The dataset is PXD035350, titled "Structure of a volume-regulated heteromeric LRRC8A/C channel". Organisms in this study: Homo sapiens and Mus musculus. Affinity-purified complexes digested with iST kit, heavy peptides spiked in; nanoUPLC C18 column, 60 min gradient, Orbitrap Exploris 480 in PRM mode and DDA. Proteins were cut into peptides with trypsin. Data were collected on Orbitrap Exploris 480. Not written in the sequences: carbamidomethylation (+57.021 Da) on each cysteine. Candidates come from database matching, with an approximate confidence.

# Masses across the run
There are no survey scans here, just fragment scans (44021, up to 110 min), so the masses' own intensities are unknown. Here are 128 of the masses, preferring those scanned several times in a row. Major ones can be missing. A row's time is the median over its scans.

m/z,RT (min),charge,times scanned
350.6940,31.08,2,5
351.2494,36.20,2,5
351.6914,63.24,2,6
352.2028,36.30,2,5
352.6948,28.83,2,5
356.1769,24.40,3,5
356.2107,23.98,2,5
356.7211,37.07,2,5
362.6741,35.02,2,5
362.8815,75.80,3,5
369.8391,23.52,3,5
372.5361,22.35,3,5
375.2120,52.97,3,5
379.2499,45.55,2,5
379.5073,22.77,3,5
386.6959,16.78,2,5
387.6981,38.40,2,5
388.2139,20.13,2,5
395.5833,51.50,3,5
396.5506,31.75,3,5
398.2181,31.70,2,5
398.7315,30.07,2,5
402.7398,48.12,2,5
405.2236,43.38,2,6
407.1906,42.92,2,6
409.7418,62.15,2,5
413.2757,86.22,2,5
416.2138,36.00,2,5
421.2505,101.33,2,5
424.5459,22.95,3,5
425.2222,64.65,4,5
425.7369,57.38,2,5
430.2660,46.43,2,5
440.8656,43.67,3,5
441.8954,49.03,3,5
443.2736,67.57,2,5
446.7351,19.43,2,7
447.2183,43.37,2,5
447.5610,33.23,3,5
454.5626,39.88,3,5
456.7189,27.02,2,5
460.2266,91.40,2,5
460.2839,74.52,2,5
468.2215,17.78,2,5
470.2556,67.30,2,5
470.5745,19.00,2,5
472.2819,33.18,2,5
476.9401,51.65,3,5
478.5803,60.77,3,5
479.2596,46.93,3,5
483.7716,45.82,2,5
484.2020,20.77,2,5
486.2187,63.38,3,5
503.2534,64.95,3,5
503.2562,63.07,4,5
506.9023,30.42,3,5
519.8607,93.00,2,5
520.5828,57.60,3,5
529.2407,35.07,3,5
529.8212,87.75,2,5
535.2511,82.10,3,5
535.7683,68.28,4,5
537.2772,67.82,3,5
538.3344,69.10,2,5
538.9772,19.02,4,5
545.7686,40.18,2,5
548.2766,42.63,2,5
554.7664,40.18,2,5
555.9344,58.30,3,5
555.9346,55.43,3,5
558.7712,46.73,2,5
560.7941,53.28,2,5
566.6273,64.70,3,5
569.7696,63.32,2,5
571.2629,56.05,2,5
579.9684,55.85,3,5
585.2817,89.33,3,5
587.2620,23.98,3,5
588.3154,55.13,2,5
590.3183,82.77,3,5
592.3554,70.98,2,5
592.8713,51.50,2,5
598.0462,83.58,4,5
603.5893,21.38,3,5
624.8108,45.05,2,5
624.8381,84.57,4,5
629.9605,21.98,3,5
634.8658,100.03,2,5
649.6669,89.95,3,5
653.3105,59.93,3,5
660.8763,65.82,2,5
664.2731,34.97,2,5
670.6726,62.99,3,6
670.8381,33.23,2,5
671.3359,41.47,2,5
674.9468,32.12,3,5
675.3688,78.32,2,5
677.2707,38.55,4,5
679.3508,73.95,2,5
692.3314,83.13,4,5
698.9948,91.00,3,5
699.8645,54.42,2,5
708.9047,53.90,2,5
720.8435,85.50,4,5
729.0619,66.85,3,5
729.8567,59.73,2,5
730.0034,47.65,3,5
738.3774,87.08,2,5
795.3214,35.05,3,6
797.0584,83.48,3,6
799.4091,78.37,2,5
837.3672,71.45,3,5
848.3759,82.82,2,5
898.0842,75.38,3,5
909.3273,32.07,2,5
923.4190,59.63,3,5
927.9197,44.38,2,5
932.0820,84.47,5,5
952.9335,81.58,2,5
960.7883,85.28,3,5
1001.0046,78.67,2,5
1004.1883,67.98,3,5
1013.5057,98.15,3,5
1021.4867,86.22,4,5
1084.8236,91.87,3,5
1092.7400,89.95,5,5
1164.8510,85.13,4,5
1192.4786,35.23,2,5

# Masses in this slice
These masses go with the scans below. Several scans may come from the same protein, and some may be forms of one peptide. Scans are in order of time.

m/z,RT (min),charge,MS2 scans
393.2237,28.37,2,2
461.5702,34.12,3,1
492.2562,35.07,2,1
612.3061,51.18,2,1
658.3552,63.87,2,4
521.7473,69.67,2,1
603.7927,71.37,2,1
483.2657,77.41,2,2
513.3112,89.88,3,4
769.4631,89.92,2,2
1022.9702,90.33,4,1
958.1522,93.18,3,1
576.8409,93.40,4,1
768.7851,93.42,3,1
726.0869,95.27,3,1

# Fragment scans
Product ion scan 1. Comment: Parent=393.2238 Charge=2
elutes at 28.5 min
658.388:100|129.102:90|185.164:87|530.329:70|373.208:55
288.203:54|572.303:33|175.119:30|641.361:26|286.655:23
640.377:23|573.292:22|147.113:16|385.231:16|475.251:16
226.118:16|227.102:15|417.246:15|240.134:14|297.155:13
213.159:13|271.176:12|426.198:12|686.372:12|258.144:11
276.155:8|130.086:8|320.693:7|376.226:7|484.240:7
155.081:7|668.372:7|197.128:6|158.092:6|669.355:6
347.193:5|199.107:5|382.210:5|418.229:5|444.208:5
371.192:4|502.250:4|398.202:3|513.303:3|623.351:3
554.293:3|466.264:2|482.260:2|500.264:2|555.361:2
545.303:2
Leading candidate: VLAEPEK
Reliability: 0.99
Fragment assignments: 129.10 -> y1-H2O | 130.09 -> y1-NH3 | 147.11 -> y1 | 185.16 -> a2 | 213.16 -> b2 | 258.14 -> y2-H2O | 276.16 -> y2 | 373.21 -> y3 | 484.24 -> y4-H2O | 502.25 -> y4 | 573.29 -> y5 | 686.37 -> y6

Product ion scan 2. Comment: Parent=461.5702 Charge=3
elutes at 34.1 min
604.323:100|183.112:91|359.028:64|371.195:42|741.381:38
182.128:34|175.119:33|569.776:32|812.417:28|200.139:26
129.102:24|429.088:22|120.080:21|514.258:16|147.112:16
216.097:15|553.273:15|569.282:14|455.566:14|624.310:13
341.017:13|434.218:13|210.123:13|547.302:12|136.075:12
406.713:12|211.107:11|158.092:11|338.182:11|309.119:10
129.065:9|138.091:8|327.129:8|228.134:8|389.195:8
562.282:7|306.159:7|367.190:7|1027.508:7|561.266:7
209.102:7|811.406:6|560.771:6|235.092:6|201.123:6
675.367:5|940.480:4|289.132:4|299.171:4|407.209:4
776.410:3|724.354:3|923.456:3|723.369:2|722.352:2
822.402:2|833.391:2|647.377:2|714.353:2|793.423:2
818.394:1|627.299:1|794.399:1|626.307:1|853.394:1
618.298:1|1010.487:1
Leading candidate: QVQSQAHGLQMR
Reliability: 0.99
Fragment assignments: 158.09 -> y1-NH3 | 175.12 -> y1 | 200.14 -> a2 | 209.10 -> AH internal | 210.12 -> b2-H2O | 211.11 -> b2-NH3 | 216.10 -> QS internal | 228.13 -> b2 | 289.13 -> y2-NH3 | 299.17 -> GLQ internal | 306.16 -> y2 | 338.18 -> b3-H2O | 371.20 -> y6++ | 406.71 -> y7++ | 434.22 -> y3 | 455.57 -> prec-H2O+++ | 514.26 -> y9++ | 547.30 -> y4 | 553.27 -> b5-H2O | 569.28 -> y10-H2O++ | 569.78 -> y10-NH3++ | 604.32 -> y5 | 624.31 -> b6-H2O | 724.35 -> y6-NH3 | 741.38 -> y6 | 812.42 -> y7 | 818.39 -> b8-H2O | 923.46 -> y8-NH3 | 940.48 -> y8 | 1010.49 -> y9-NH3 | 1027.51 -> y9

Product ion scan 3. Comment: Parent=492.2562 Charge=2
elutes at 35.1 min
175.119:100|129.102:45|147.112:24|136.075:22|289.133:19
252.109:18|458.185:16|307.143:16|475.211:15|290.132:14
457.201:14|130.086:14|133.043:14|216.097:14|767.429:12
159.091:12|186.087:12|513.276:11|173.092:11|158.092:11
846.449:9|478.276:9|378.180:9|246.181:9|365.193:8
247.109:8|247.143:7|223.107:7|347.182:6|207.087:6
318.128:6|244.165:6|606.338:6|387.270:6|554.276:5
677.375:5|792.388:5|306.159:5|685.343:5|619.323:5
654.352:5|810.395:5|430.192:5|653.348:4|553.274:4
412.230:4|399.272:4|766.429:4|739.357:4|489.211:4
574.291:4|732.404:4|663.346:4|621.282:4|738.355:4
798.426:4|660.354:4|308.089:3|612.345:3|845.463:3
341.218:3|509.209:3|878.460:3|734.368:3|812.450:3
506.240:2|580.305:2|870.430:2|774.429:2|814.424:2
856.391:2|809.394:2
Leading candidate: HNLLQACK
Reliability: 0.99
Fragment assignments: 129.10 -> y1-H2O | 130.09 -> y1-NH3 | 133.04 -> immonium C(cam) | 147.11 -> y1 | 252.11 -> b2 | 289.13 -> y2-H2O | 307.14 -> y2 | 341.22 -> NLL internal | 347.18 -> b3-H2O | 365.19 -> b3 | 378.18 -> y3 | 478.28 -> b4 | 489.21 -> y4-NH3 | 506.24 -> y4 | 606.34 -> b5 | 619.32 -> y5 | 677.38 -> b6 | 732.40 -> y6 | 846.45 -> y7

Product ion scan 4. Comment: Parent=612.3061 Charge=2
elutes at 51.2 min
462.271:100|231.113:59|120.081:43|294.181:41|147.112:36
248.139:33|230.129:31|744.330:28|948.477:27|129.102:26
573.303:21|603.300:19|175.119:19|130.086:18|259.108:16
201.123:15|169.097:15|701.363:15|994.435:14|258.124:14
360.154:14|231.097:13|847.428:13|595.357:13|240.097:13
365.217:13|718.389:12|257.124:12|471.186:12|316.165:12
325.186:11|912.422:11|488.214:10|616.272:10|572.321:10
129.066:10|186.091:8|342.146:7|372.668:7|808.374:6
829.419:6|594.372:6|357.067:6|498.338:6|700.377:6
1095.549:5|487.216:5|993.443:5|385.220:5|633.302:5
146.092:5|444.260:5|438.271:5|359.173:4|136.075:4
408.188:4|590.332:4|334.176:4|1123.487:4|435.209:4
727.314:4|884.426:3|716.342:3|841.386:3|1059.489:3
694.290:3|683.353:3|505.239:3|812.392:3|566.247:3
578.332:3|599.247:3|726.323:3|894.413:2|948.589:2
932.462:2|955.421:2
Leading candidate: QFTEQQPAFK
Reliability: 0.99
Fragment assignments: 120.08 -> immonium F | 129.10 -> y1-H2O | 130.09 -> y1-NH3 | 147.11 -> y1 | 169.10 -> PA internal | 231.10 -> TE internal | 248.14 -> a2 | 257.12 -> QQ internal | 258.12 -> b2-H2O | 259.11 -> b2-NH3 | 294.18 -> y2 | 316.17 -> PAF internal | 359.17 -> b3-H2O | 360.15 -> b3-NH3 | 365.22 -> y3 | 444.26 -> y4-H2O | 462.27 -> y4 | 487.22 -> TEQQ internal | 488.21 -> b4-H2O | 573.30 -> y5-NH3 | 590.33 -> y5 | 603.30 -> prec-H2O++ | 616.27 -> b5-H2O | 701.36 -> y6-NH3 | 718.39 -> y6 | 744.33 -> b6-H2O | 829.42 -> y7-H2O | 841.39 -> b7-H2O | 847.43 -> y7 | 912.42 -> b8-H2O | 948.48 -> y8 | 1059.49 -> b9-H2O | 1095.55 -> y9

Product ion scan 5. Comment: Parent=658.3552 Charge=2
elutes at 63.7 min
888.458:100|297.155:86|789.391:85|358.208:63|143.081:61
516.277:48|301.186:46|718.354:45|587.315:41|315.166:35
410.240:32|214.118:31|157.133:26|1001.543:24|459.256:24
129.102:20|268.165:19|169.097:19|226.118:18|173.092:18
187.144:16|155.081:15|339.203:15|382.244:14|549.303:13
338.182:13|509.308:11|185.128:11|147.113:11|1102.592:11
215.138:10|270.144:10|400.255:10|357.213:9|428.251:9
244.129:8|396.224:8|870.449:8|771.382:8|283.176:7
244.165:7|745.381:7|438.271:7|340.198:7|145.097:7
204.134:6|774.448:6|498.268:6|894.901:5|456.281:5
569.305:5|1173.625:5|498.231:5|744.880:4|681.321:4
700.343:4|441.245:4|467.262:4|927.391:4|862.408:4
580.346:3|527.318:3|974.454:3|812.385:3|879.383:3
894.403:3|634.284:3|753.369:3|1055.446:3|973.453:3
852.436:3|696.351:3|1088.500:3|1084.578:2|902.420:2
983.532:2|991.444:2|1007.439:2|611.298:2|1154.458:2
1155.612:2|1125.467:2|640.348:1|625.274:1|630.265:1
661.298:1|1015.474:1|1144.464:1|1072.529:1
Leading candidate: AAATIVAMAGTGPGK
Reliability: 0.99
Fragment assignments: 129.10 -> y1-H2O | 143.08 -> b2 | 145.10 -> AT-CO internal | 147.11 -> y1 | 155.08 -> GP internal | 173.09 -> AT internal | 187.14 -> TI-CO internal | 204.13 -> y2 | 214.12 -> b3 | 215.14 -> TI internal | 226.12 -> AAT-H2O internal | 244.13 -> AAT internal | 283.18 -> y3-H2O | 297.16 -> b4-H2O | 301.19 -> y3 | 315.17 -> b4 | 340.20 -> y4-H2O | 357.21 -> AATI internal | 358.21 -> y4 | 400.26 -> a5 | 410.24 -> b5-H2O | 428.25 -> b5 | 441.25 -> y5-H2O | 459.26 -> y5 | 498.27 -> y6-H2O | 509.31 -> b6-H2O | 516.28 -> y6 | 527.32 -> b6 | 569.31 -> y7-H2O | 580.35 -> b7-H2O | 587.32 -> y7 | 700.34 -> y8-H2O | 718.35 -> y8 | 771.38 -> y9-H2O | 789.39 -> y9 | 870.45 -> y10-H2O | 888.46 -> y10 | 983.53 -> y11-H2O | 1001.54 -> y11 | 1084.58 -> y12-H2O | 1102.59 -> y12 | 1155.61 -> y13-H2O | 1173.63 -> y13

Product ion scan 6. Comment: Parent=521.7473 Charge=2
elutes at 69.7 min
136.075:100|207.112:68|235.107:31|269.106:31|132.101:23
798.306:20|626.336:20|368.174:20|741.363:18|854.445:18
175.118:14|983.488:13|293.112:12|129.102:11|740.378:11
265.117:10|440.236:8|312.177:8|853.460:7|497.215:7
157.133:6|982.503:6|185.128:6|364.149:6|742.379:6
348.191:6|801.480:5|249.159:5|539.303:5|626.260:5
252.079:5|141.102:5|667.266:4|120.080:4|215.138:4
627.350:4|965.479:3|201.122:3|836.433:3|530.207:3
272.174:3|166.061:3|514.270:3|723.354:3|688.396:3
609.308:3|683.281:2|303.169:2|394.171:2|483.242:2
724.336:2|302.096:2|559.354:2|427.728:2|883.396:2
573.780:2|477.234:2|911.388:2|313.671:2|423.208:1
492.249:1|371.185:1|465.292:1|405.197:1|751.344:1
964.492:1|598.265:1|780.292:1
Leading candidate: MHVEEGDIL
Reliability: 0.99
Fragment assignments: 132.10 -> y1 | 269.11 -> b2 | 368.17 -> b3 | 497.22 -> b4 | 598.27 -> a5 | 626.26 -> b5 | 683.28 -> b6 | 780.29 -> b7-H2O | 798.31 -> b7 | 883.40 -> a8 | 911.39 -> b8

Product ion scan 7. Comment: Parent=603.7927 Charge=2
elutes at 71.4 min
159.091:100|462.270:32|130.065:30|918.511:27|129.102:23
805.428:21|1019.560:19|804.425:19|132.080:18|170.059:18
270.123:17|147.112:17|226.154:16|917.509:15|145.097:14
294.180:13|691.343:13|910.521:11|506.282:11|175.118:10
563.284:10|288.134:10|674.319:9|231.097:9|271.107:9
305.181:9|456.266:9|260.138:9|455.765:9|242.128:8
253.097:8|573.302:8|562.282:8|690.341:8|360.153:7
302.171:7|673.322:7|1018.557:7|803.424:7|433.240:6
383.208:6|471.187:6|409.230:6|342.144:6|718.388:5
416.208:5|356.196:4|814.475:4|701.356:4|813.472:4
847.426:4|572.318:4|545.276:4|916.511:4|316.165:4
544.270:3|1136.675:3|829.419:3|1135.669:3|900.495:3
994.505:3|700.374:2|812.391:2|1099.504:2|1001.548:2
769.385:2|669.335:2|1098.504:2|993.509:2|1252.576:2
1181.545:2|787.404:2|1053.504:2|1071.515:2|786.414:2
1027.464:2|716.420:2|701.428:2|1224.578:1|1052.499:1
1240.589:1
Relative to scan 4, this peptide measures about 17.03 Da lighter. Shared peaks include that scan's y1, y2, y4, y6 and y7.
Leading candidate: [Gln->pyro-Glu]-QFTEQQPAFK
Reliability: 0.90
Fragment assignments: 129.10 -> y1-H2O | 147.11 -> y1 | 294.18 -> y2 | 342.14 -> b3-H2O | 360.15 -> b3 | 462.27 -> y4 | 471.19 -> b4-H2O | 573.30 -> y5-NH3 | 701.36 -> y6-NH3 | 718.39 -> y6 | 829.42 -> y7-H2O | 847.43 -> y7
Probably co-isolated: TAWAETSRPPETEPGPPAPKPPLPPPHR, 5+, precursor 602.92. Ions: 175.12 -> y1 | 409.23 -> y3 | 506.28 -> y4 | 716.42 -> y6 | 813.47 -> y7 | 910.52 -> y8 | 1135.67 -> y10

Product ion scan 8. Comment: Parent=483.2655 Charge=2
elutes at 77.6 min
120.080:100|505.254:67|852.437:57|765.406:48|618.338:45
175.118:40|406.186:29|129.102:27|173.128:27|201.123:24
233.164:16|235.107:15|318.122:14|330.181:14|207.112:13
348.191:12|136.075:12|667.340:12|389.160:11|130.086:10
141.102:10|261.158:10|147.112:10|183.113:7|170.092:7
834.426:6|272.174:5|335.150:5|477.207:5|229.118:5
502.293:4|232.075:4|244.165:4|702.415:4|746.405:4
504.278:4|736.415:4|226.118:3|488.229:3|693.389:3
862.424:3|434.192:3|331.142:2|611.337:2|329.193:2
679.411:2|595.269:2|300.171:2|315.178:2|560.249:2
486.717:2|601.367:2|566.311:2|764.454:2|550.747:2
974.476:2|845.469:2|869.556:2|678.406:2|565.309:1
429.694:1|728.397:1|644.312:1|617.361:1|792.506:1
Leading candidate: ISFLVACR
Reliability: 0.99
Fragment assignments: 120.08 -> immonium F | 173.13 -> a2 | 175.12 -> y1 | 183.11 -> b2-H2O | 201.12 -> b2 | 207.11 -> SF-CO internal | 232.08 -> AC internal | 233.16 -> FL-CO internal | 235.11 -> SF internal | 261.16 -> FL internal | 318.12 -> y2-NH3 | 330.18 -> b3-H2O | 331.14 -> VAC internal | 335.15 -> y2 | 348.19 -> b3 | 389.16 -> y3-NH3 | 406.19 -> y3 | 488.23 -> y4-NH3 | 505.25 -> y4 | 618.34 -> y5 | 765.41 -> y6 | 834.43 -> y7-H2O | 852.44 -> y7

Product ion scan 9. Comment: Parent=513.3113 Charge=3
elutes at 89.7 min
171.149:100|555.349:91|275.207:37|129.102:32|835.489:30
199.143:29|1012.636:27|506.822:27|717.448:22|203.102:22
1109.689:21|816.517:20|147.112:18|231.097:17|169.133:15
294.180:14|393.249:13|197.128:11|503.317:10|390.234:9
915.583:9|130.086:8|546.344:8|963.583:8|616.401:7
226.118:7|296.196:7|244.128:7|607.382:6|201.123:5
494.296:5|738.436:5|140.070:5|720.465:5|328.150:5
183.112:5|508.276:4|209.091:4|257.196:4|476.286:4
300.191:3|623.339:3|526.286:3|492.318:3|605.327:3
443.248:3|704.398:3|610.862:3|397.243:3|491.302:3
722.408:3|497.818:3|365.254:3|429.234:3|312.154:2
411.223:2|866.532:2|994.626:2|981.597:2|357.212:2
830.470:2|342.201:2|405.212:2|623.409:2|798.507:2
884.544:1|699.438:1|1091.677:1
Leading candidate: VVTEPPVVTLLDKK
Reliability: 0.99
Fragment assignments: 129.10 -> y1-H2O | 130.09 -> y1-NH3 | 147.11 -> y1 | 169.13 -> PV-CO internal | 171.15 -> a2 | 183.11 -> VT-H2O internal | 197.13 -> PV internal | 199.14 -> b2 | 201.12 -> VT internal | 203.10 -> TE-CO internal | 231.10 -> TE internal | 244.13 -> DK internal | 257.20 -> y2-H2O | 275.21 -> y2 | 294.18 -> PPV internal | 296.20 -> PVV internal | 300.19 -> b3 | 328.15 -> TEP internal | 342.20 -> LLD internal | 357.21 -> LDK internal | 390.23 -> y3 | 393.25 -> PPVV internal | 397.24 -> PVVT internal | 411.22 -> b4-H2O | 429.23 -> b4 | 443.25 -> TLLD internal | 494.30 -> PPVVT internal | 497.82 -> y9-H2O++ | 503.32 -> y4 | 506.82 -> y9++ | 508.28 -> b5-H2O | 526.29 -> b5 | 546.34 -> y10-H2O++ | 555.35 -> y10++ | 605.33 -> b6-H2O | 607.38 -> PPVVTL internal | 610.86 -> y11-H2O++ | 616.40 -> y5 | 623.34 -> b6 | 623.41 -> PVVTLL internal | 699.44 -> y6-H2O | 704.40 -> b7-H2O | 717.45 -> y6 | 722.41 -> b7 | 798.51 -> y7-H2O | 816.52 -> y7 | 915.58 -> y8 | 994.63 -> y9-H2O | 1012.64 -> y9 | 1091.68 -> y10-H2O | 1109.69 -> y10

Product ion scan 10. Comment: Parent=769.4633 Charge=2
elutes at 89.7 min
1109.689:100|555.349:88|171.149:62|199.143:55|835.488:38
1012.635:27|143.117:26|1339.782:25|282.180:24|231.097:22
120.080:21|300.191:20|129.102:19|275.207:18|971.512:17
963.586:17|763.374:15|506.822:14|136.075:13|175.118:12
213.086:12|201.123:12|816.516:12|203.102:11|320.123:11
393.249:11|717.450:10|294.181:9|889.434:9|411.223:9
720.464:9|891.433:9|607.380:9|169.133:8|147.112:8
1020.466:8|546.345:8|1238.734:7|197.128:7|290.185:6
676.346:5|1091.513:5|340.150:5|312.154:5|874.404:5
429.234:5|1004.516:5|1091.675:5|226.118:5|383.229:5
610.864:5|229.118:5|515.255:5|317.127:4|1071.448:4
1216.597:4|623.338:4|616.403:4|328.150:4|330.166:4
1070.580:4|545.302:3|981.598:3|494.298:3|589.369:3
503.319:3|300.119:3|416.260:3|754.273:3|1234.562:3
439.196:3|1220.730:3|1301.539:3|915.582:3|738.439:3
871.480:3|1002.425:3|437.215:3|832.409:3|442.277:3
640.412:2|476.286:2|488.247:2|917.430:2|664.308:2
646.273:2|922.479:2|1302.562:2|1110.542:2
Same neutral mass as scan 9, in a different charge state and at about the same time. Shared peaks include that scan's y5, y6, y7, y8, y9, y9++, y10 and y10++.
Leading candidate: VVTEPPVVTLLDKK
Reliability: 0.99
Fragment assignments: 129.10 -> y1-H2O | 147.11 -> y1 | 169.13 -> PV-CO internal | 171.15 -> a2 | 197.13 -> PV internal | 199.14 -> b2 | 201.12 -> VT internal | 203.10 -> TE-CO internal | 213.09 -> TE-H2O internal | 229.12 -> LD internal | 231.10 -> TE internal | 275.21 -> y2 | 282.18 -> b3-H2O | 294.18 -> PPV internal | 300.19 -> b3 | 312.15 -> VTE-H2O internal | 328.15 -> TEP internal | 330.17 -> VTE internal | 393.25 -> PPVV internal | 411.22 -> b4-H2O | 429.23 -> b4 | 494.30 -> PPVVT internal | 503.32 -> y4 | 506.82 -> y9++ | 546.35 -> y10-H2O++ | 555.35 -> y10++ | 607.38 -> PPVVTL internal | 610.86 -> y11-H2O++ | 616.40 -> y5 | 623.34 -> b6 | 717.45 -> y6 | 816.52 -> y7 | 915.58 -> y8 | 1012.64 -> y9 | 1091.68 -> y10-H2O | 1109.69 -> y10 | 1220.73 -> y11-H2O | 1238.73 -> y11 | 1339.78 -> y12
Probably co-isolated: FGDFVSDEVVAPVR, 2+, precursor 768.89. Ions: 175.12 -> y1 | 320.12 -> b3 | 442.28 -> y4 | 640.41 -> y6 | 971.51 -> y9 | 1070.58 -> y10

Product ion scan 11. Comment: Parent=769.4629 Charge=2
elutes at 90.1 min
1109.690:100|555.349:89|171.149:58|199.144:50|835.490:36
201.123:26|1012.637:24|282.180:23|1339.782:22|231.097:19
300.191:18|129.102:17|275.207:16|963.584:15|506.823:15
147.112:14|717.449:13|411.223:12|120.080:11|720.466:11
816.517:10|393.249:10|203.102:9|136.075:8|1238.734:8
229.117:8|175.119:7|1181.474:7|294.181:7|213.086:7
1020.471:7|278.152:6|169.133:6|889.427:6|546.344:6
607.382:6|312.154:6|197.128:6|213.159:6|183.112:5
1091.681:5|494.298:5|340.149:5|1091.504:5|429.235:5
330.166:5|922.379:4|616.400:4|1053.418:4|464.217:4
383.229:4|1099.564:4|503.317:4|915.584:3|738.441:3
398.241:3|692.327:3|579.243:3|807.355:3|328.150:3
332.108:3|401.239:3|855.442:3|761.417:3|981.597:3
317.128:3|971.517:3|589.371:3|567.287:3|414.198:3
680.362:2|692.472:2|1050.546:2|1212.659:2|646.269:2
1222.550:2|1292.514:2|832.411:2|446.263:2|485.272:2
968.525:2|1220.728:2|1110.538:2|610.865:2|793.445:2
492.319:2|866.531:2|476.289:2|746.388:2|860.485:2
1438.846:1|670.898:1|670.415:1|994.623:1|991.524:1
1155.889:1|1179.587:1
Same precursor as scan 10 and at about the same time. Recurring here: scan 10's y7, y8, y9, y9++, y10, y10++, y11 and y12.
Leading candidate: VVTEPPVVTLLDKK
Reliability: 0.99
Fragment assignments: 129.10 -> y1-H2O | 147.11 -> y1 | 169.13 -> PV-CO internal | 171.15 -> a2 | 183.11 -> VT-H2O internal | 197.13 -> PV internal | 199.14 -> b2 | 201.12 -> VT internal | 203.10 -> TE-CO internal | 213.09 -> TE-H2O internal | 229.12 -> LD internal | 231.10 -> TE internal | 275.21 -> y2 | 282.18 -> b3-H2O | 294.18 -> PPV internal | 300.19 -> b3 | 312.15 -> VTE-H2O internal | 328.15 -> TEP internal | 330.17 -> VTE internal | 393.25 -> PPVV internal | 401.24 -> a4 | 411.22 -> b4-H2O | 429.24 -> b4 | 494.30 -> PPVVT internal | 503.32 -> y4 | 506.82 -> y9++ | 546.34 -> y10-H2O++ | 555.35 -> y10++ | 607.38 -> PPVVTL internal | 610.87 -> y11-H2O++ | 616.40 -> y5 | 717.45 -> y6 | 816.52 -> y7 | 915.58 -> y8 | 994.62 -> y9-H2O | 1012.64 -> y9 | 1091.68 -> y10-H2O | 1109.69 -> y10 | 1220.73 -> y11-H2O | 1238.73 -> y11 | 1339.78 -> y12 | 1438.85 -> y13

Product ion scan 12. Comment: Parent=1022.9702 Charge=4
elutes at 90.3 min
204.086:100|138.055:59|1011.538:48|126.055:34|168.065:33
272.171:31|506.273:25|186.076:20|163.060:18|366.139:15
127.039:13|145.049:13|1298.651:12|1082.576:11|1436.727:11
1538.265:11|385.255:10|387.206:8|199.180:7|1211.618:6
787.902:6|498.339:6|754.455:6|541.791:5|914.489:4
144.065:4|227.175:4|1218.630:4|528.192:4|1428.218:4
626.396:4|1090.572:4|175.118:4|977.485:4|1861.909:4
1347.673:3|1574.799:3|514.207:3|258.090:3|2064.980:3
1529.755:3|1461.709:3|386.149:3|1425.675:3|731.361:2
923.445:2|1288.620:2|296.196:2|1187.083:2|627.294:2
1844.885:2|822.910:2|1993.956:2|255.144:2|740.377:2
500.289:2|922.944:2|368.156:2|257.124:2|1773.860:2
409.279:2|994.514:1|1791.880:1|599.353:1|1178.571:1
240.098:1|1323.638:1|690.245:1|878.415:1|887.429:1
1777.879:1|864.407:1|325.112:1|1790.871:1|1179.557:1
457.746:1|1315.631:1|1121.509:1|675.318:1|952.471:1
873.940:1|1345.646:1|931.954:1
Leading candidate: IICLPNHELQEN[Glycan:HexNAc2Hex5]LSEAPCQQLLPR
Reliability: 0.90
Fragment assignments: 138.06 -> HexNAc fragment | 144.07 -> HexNAc fragment | 168.07 -> HexNAc-2H2O | 175.12 -> y1 | 186.08 -> HexNAc-H2O | 199.18 -> a2 | 204.09 -> HexNAc | 227.18 -> b2 | 255.14 -> y2-NH3 | 257.12 -> QQ internal | 258.09 -> PC internal | 272.17 -> y2 | 366.14 -> HexHexNAc | 385.26 -> y3 | 386.15 -> PCQ internal | 387.21 -> b3 | 457.75 -> y7++ | 498.34 -> y4 | 500.29 -> b4 | 506.27 -> y8++ | 514.21 -> PCQQ internal | 528.19 -> Hex2HexNAc | 541.79 -> y9++ | 626.40 -> y5 | 627.29 -> PCQQL internal | 731.36 -> b12++ | 740.38 -> PCQQLL internal | 754.46 -> y6 | 787.90 -> b13++ | 822.91 -> b14-NH3++ | 887.43 -> b15-NH3++ | 914.49 -> y7 | 922.94 -> b16-NH3++ | 923.45 -> b16-NH3++ isotope | 977.49 -> b8 | 994.51 -> y8-NH3 | 1011.54 -> y8 | 1082.58 -> y9 | 1090.57 -> b9 | 1178.57 -> y20-NH3++ | 1187.08 -> y20++ | 1211.62 -> y10 | 1218.63 -> b10 | 1298.65 -> y11 | 1323.64 -> y22++ | 1347.67 -> b11 | 1436.73 -> Y0++ | 1461.71 -> b12 | 1538.27 -> Y1++ | 1574.80 -> b13 | 1773.86 -> b15-NH3 | 1790.87 -> b15 | 1791.88 -> b15 isotope | 1844.89 -> b16-NH3 | 1861.91 -> b16

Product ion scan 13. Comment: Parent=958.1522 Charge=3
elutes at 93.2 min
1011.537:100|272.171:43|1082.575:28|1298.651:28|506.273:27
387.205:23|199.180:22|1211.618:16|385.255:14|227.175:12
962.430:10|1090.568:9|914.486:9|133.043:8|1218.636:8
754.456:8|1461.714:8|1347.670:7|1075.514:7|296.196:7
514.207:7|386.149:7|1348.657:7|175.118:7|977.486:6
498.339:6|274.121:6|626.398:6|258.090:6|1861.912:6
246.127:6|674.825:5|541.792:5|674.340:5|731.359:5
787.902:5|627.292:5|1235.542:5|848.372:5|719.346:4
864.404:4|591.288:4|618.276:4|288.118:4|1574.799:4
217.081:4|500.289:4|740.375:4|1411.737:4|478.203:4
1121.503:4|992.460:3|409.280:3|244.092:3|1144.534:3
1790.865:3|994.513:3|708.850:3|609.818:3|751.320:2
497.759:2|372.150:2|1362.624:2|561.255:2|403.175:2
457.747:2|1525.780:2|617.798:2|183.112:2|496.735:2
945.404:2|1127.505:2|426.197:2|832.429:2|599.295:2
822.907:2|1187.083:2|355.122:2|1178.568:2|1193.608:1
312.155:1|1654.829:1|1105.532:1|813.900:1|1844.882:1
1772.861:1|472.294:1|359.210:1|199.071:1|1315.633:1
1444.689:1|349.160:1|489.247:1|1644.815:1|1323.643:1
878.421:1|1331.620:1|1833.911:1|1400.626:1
Leading candidate: IICLPNHELQENLSEAPCQQLLPR
Reliability: 0.99
Fragment assignments: 133.04 -> immonium C(cam) | 175.12 -> y1 | 199.07 -> SE-H2O internal | 199.18 -> a2 | 217.08 -> SE internal | 227.18 -> b2 | 244.09 -> EN internal | 246.13 -> IC-CO internal | 258.09 -> PC internal | 272.17 -> y2 | 274.12 -> IC internal | 288.12 -> SEA internal | 349.16 -> PNH internal | 359.21 -> a3 | 372.15 -> QEN internal | 385.26 -> y3 | 386.15 -> PCQ internal | 387.21 -> b3 | 457.75 -> y7++ | 472.29 -> a4 | 478.20 -> PNHE internal | 489.25 -> b8++ | 497.76 -> y8-NH3++ | 498.34 -> y4 | 500.29 -> b4 | 506.27 -> y8++ | 514.21 -> PCQQ internal | 541.79 -> y9++ | 591.29 -> PNHEL internal | 609.82 -> b10++ | 626.40 -> y5 | 627.29 -> PCQQL internal | 674.34 -> b11++ | 719.35 -> PNHELQ internal | 731.36 -> b12++ | 740.38 -> PCQQLL internal | 754.46 -> y6 | 787.90 -> b13++ | 822.91 -> b14-NH3++ | 914.49 -> y7 | 977.49 -> b8 | 994.51 -> y8-NH3 | 1011.54 -> y8 | 1082.58 -> y9 | 1090.57 -> b9 | 1178.57 -> y20-NH3++ | 1187.08 -> y20++ | 1193.61 -> y10-H2O | 1211.62 -> y10 | 1218.64 -> b10 | 1298.65 -> y11 | 1323.64 -> y22++ | 1347.67 -> b11 | 1411.74 -> y12 | 1444.69 -> b12-NH3 | 1461.71 -> b12 | 1525.78 -> y13 | 1574.80 -> b13 | 1644.82 -> b14-NH3 | 1654.83 -> y14 | 1772.86 -> b15-H2O | 1790.87 -> b15 | 1833.91 -> a16 | 1844.88 -> b16-NH3 | 1861.91 -> b16

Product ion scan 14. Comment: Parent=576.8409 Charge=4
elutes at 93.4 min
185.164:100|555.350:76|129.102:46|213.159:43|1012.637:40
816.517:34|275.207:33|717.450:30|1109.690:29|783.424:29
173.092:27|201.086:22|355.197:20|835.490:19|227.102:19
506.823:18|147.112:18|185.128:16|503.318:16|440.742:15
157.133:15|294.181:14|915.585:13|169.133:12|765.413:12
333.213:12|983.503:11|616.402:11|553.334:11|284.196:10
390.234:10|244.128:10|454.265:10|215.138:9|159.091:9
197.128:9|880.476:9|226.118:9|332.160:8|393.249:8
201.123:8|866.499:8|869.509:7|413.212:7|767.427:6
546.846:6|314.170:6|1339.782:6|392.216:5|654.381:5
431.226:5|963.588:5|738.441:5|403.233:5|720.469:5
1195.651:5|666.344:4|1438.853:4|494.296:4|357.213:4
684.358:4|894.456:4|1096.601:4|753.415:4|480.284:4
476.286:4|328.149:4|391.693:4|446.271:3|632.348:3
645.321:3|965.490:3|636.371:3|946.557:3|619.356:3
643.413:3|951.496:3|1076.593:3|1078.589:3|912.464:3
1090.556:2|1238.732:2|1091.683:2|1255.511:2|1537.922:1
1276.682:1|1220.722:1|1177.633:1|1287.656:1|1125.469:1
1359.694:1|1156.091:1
Against scan 9, the neutral mass is about 766.42 Da heavier. The peaks in common include scan 9's y5, y6, y7, y8, y9, y9++, y10 and y10++. Shifted by that mass: that scan's b4 to 1195.65 (b11 here).
Leading candidate: VLAEPEKVVTEPPVVTLLDKK
Reliability: 0.99
Fragment assignments: 129.10 -> y1-H2O | 147.11 -> y1 | 157.13 -> LA-CO internal | 169.13 -> PV-CO internal | 173.09 -> AE-CO internal | 185.13 -> LA internal | 185.16 -> a2 | 197.13 -> PV internal | 201.09 -> AE internal | 201.12 -> VT internal | 213.16 -> b2 | 215.14 -> TL internal | 227.10 -> EP internal | 244.13 -> DK internal | 275.21 -> y2 | 284.20 -> b3 | 294.18 -> PPV internal | 314.17 -> LAE internal | 328.15 -> TEP internal | 355.20 -> PEK internal | 357.21 -> EKV internal | 390.23 -> y3 | 393.25 -> PPVV internal | 454.27 -> PEKV internal | 480.28 -> y13+++ | 494.30 -> PPVVT internal | 503.32 -> y4 | 506.82 -> y9++ | 553.33 -> PEKVV internal | 555.35 -> y10++ | 616.40 -> y5 | 654.38 -> PEKVVT internal | 717.45 -> y6 | 767.43 -> b7 | 816.52 -> y7 | 866.50 -> b8 | 915.59 -> y8 | 946.56 -> y17++ | 1012.64 -> y9 | 1091.68 -> y10-H2O | 1109.69 -> y10 | 1177.63 -> b11-H2O | 1195.65 -> b11 | 1220.72 -> y11-H2O | 1238.73 -> y11 | 1339.78 -> y12 | 1438.85 -> y13 | 1537.92 -> y14

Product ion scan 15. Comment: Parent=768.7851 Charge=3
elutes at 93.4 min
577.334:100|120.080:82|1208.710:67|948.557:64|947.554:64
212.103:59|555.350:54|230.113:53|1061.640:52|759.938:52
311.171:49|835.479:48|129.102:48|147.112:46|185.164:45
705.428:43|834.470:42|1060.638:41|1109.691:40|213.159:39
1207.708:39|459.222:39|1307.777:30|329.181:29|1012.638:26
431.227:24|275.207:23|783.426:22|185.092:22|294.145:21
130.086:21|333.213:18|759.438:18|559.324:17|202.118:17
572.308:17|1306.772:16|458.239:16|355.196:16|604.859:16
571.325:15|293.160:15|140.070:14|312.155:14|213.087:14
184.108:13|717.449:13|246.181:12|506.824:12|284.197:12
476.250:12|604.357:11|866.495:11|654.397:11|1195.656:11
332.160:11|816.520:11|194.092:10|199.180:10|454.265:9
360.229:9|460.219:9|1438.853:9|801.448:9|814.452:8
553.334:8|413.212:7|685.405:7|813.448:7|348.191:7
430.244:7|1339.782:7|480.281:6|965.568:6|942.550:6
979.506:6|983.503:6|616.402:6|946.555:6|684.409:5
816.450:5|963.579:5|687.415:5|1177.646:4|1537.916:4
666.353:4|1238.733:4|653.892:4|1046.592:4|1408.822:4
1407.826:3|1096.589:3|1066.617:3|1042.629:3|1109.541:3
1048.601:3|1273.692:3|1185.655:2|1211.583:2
The same neutral mass as scan 14, at another charge and at about the same time. Recurring here: scan 14's y9++, y10, y10++, y11, y12, y13, y14 and y17++.
Leading candidate: VLAEPEKVVTEPPVVTLLDKK
Reliability: 0.99
Fragment assignments: 129.10 -> y1-H2O | 130.09 -> y1-NH3 | 147.11 -> y1 | 185.16 -> a2 | 213.16 -> b2 | 275.21 -> y2 | 284.20 -> b3 | 355.20 -> PEK internal | 454.27 -> PEKV internal | 506.82 -> y9++ | 553.33 -> PEKVV internal | 555.35 -> y10++ | 616.40 -> y5 | 717.45 -> y6 | 816.52 -> y7 | 866.50 -> b8 | 946.56 -> y17++ | 947.55 -> b9-H2O | 948.56 -> b9-H2O isotope | 965.57 -> b9 | 1012.64 -> y9 | 1046.59 -> y19++ | 1048.60 -> b10-H2O | 1066.62 -> b10 | 1109.69 -> y10 | 1177.65 -> b11-H2O | 1195.66 -> b11 | 1238.73 -> y11 | 1339.78 -> y12 | 1438.85 -> y13 | 1537.92 -> y14

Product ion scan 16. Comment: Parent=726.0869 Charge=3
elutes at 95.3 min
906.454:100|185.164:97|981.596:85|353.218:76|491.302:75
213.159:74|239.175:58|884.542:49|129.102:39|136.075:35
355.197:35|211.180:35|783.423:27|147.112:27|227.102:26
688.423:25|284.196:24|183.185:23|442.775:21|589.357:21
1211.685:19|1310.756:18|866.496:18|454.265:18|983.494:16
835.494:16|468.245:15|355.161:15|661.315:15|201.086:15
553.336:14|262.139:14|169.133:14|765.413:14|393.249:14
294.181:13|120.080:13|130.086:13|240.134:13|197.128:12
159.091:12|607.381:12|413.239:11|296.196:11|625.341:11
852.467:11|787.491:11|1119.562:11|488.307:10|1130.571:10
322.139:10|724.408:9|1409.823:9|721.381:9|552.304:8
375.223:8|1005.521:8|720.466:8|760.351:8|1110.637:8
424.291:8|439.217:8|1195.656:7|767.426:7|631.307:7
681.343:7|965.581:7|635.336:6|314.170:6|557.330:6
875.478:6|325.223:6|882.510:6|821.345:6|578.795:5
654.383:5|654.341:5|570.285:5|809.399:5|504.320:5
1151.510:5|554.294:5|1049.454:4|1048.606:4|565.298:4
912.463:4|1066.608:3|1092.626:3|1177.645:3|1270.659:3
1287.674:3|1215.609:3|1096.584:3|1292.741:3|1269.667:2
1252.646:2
Compared with scan 15, the neutral mass is about 128.09 Da lighter. The peaks in common include that scan's b2, b3, b8, b10, b11 and y1. Shifted by that mass, divided by the ion's charge: scan 15's y5 to 488.31 (y4 here), y6 to 589.36 (y5 here), y7 to 688.42 (y6 here), y9 to 884.54 (y8 here), y9++ to 442.78 (y8++ here).
Leading candidate: VLAEPEKVVTEPPVVTLLDK
Reliability: 0.99
Fragment assignments: 129.10 -> y1-H2O | 130.09 -> y1-NH3 | 147.11 -> y1 | 169.13 -> PV-CO internal | 185.16 -> a2 | 197.13 -> PV internal | 201.09 -> AE internal | 213.16 -> b2 | 227.10 -> EP internal | 262.14 -> y2 | 284.20 -> b3 | 294.18 -> PPV internal | 296.20 -> PVV internal | 314.17 -> LAE internal | 355.20 -> PEK internal | 375.22 -> y3 | 393.25 -> PPVV internal | 413.24 -> b4 | 442.78 -> y8++ | 454.27 -> PEKV internal | 488.31 -> y4 | 491.30 -> y9++ | 553.34 -> PEKVV internal | 589.36 -> y5 | 607.38 -> PPVVTL internal | 654.38 -> PEKVVT internal | 688.42 -> y6 | 767.43 -> b7 | 787.49 -> y7 | 866.50 -> b8 | 882.51 -> y16++ | 884.54 -> y8 | 981.60 -> y9 | 1048.61 -> b10-H2O | 1066.61 -> b10 | 1092.63 -> y10-H2O | 1110.64 -> y10 | 1177.65 -> b11-H2O | 1195.66 -> b11 | 1211.69 -> y11 | 1292.74 -> y12-H2O | 1310.76 -> y12 | 1409.82 -> y13
Probably co-isolated: QVASHVGLHSASIPGILALDLCPSDTNK, 4+, precursor 725.88. Ions: 661.32 -> y6 | 821.35 -> y7 | 1049.45 -> y9 | 1287.67 -> b13

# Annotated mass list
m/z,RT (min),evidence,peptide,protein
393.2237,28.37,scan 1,VLAEPEK,LRRC8E
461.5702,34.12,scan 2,QVQSQAHGLQMR,SMC1A
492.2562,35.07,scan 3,HNLLQACK,SMC1A
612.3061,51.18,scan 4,QFTEQQPAFK,LRRC8E
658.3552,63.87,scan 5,AAATIVAMAGTGPGK,LRRC8E
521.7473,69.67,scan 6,MHVEEGDIL,LRRC8E
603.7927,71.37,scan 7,[Gln->pyro-Glu]-QFTEQQPAFK,LRRC8E
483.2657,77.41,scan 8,ISFLVACR,LRRC8E
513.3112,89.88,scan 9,VVTEPPVVTLLDKK,LRRC8E
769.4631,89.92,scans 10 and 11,VVTEPPVVTLLDKK,LRRC8E
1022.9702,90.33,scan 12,IICLPNHELQEN[Glycan:HexNAc2Hex5]LSEAPCQQLLPR,LRRC8E
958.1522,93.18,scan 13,IICLPNHELQENLSEAPCQQLLPR,LRRC8E
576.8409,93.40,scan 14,VLAEPEKVVTEPPVVTLLDKK,LRRC8E
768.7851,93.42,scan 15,VLAEPEKVVTEPPVVTLLDKK,LRRC8E
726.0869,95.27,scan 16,VLAEPEKVVTEPPVVTLLDK,LRRC8E

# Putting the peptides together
- Scans 1, 4, 5, 6, 7, 8, 9, 10, 11, 12, 13, 14, 15 and 16: 9 peptides of Volume-regulated anion channel subunit LRRC8E (LRRC8E, Q6NSJ5). These scans cover residues 9-18, 52-75, 183-197, 206-226, 243-251 and 280-287 of its 796 residues.
- Scans 2 and 3: 2 peptides of Structural maintenance of chromosomes protein 1A (SMC1A, Q14683). These scans cover residues 700-711 and 927-934 of its 1233 residues.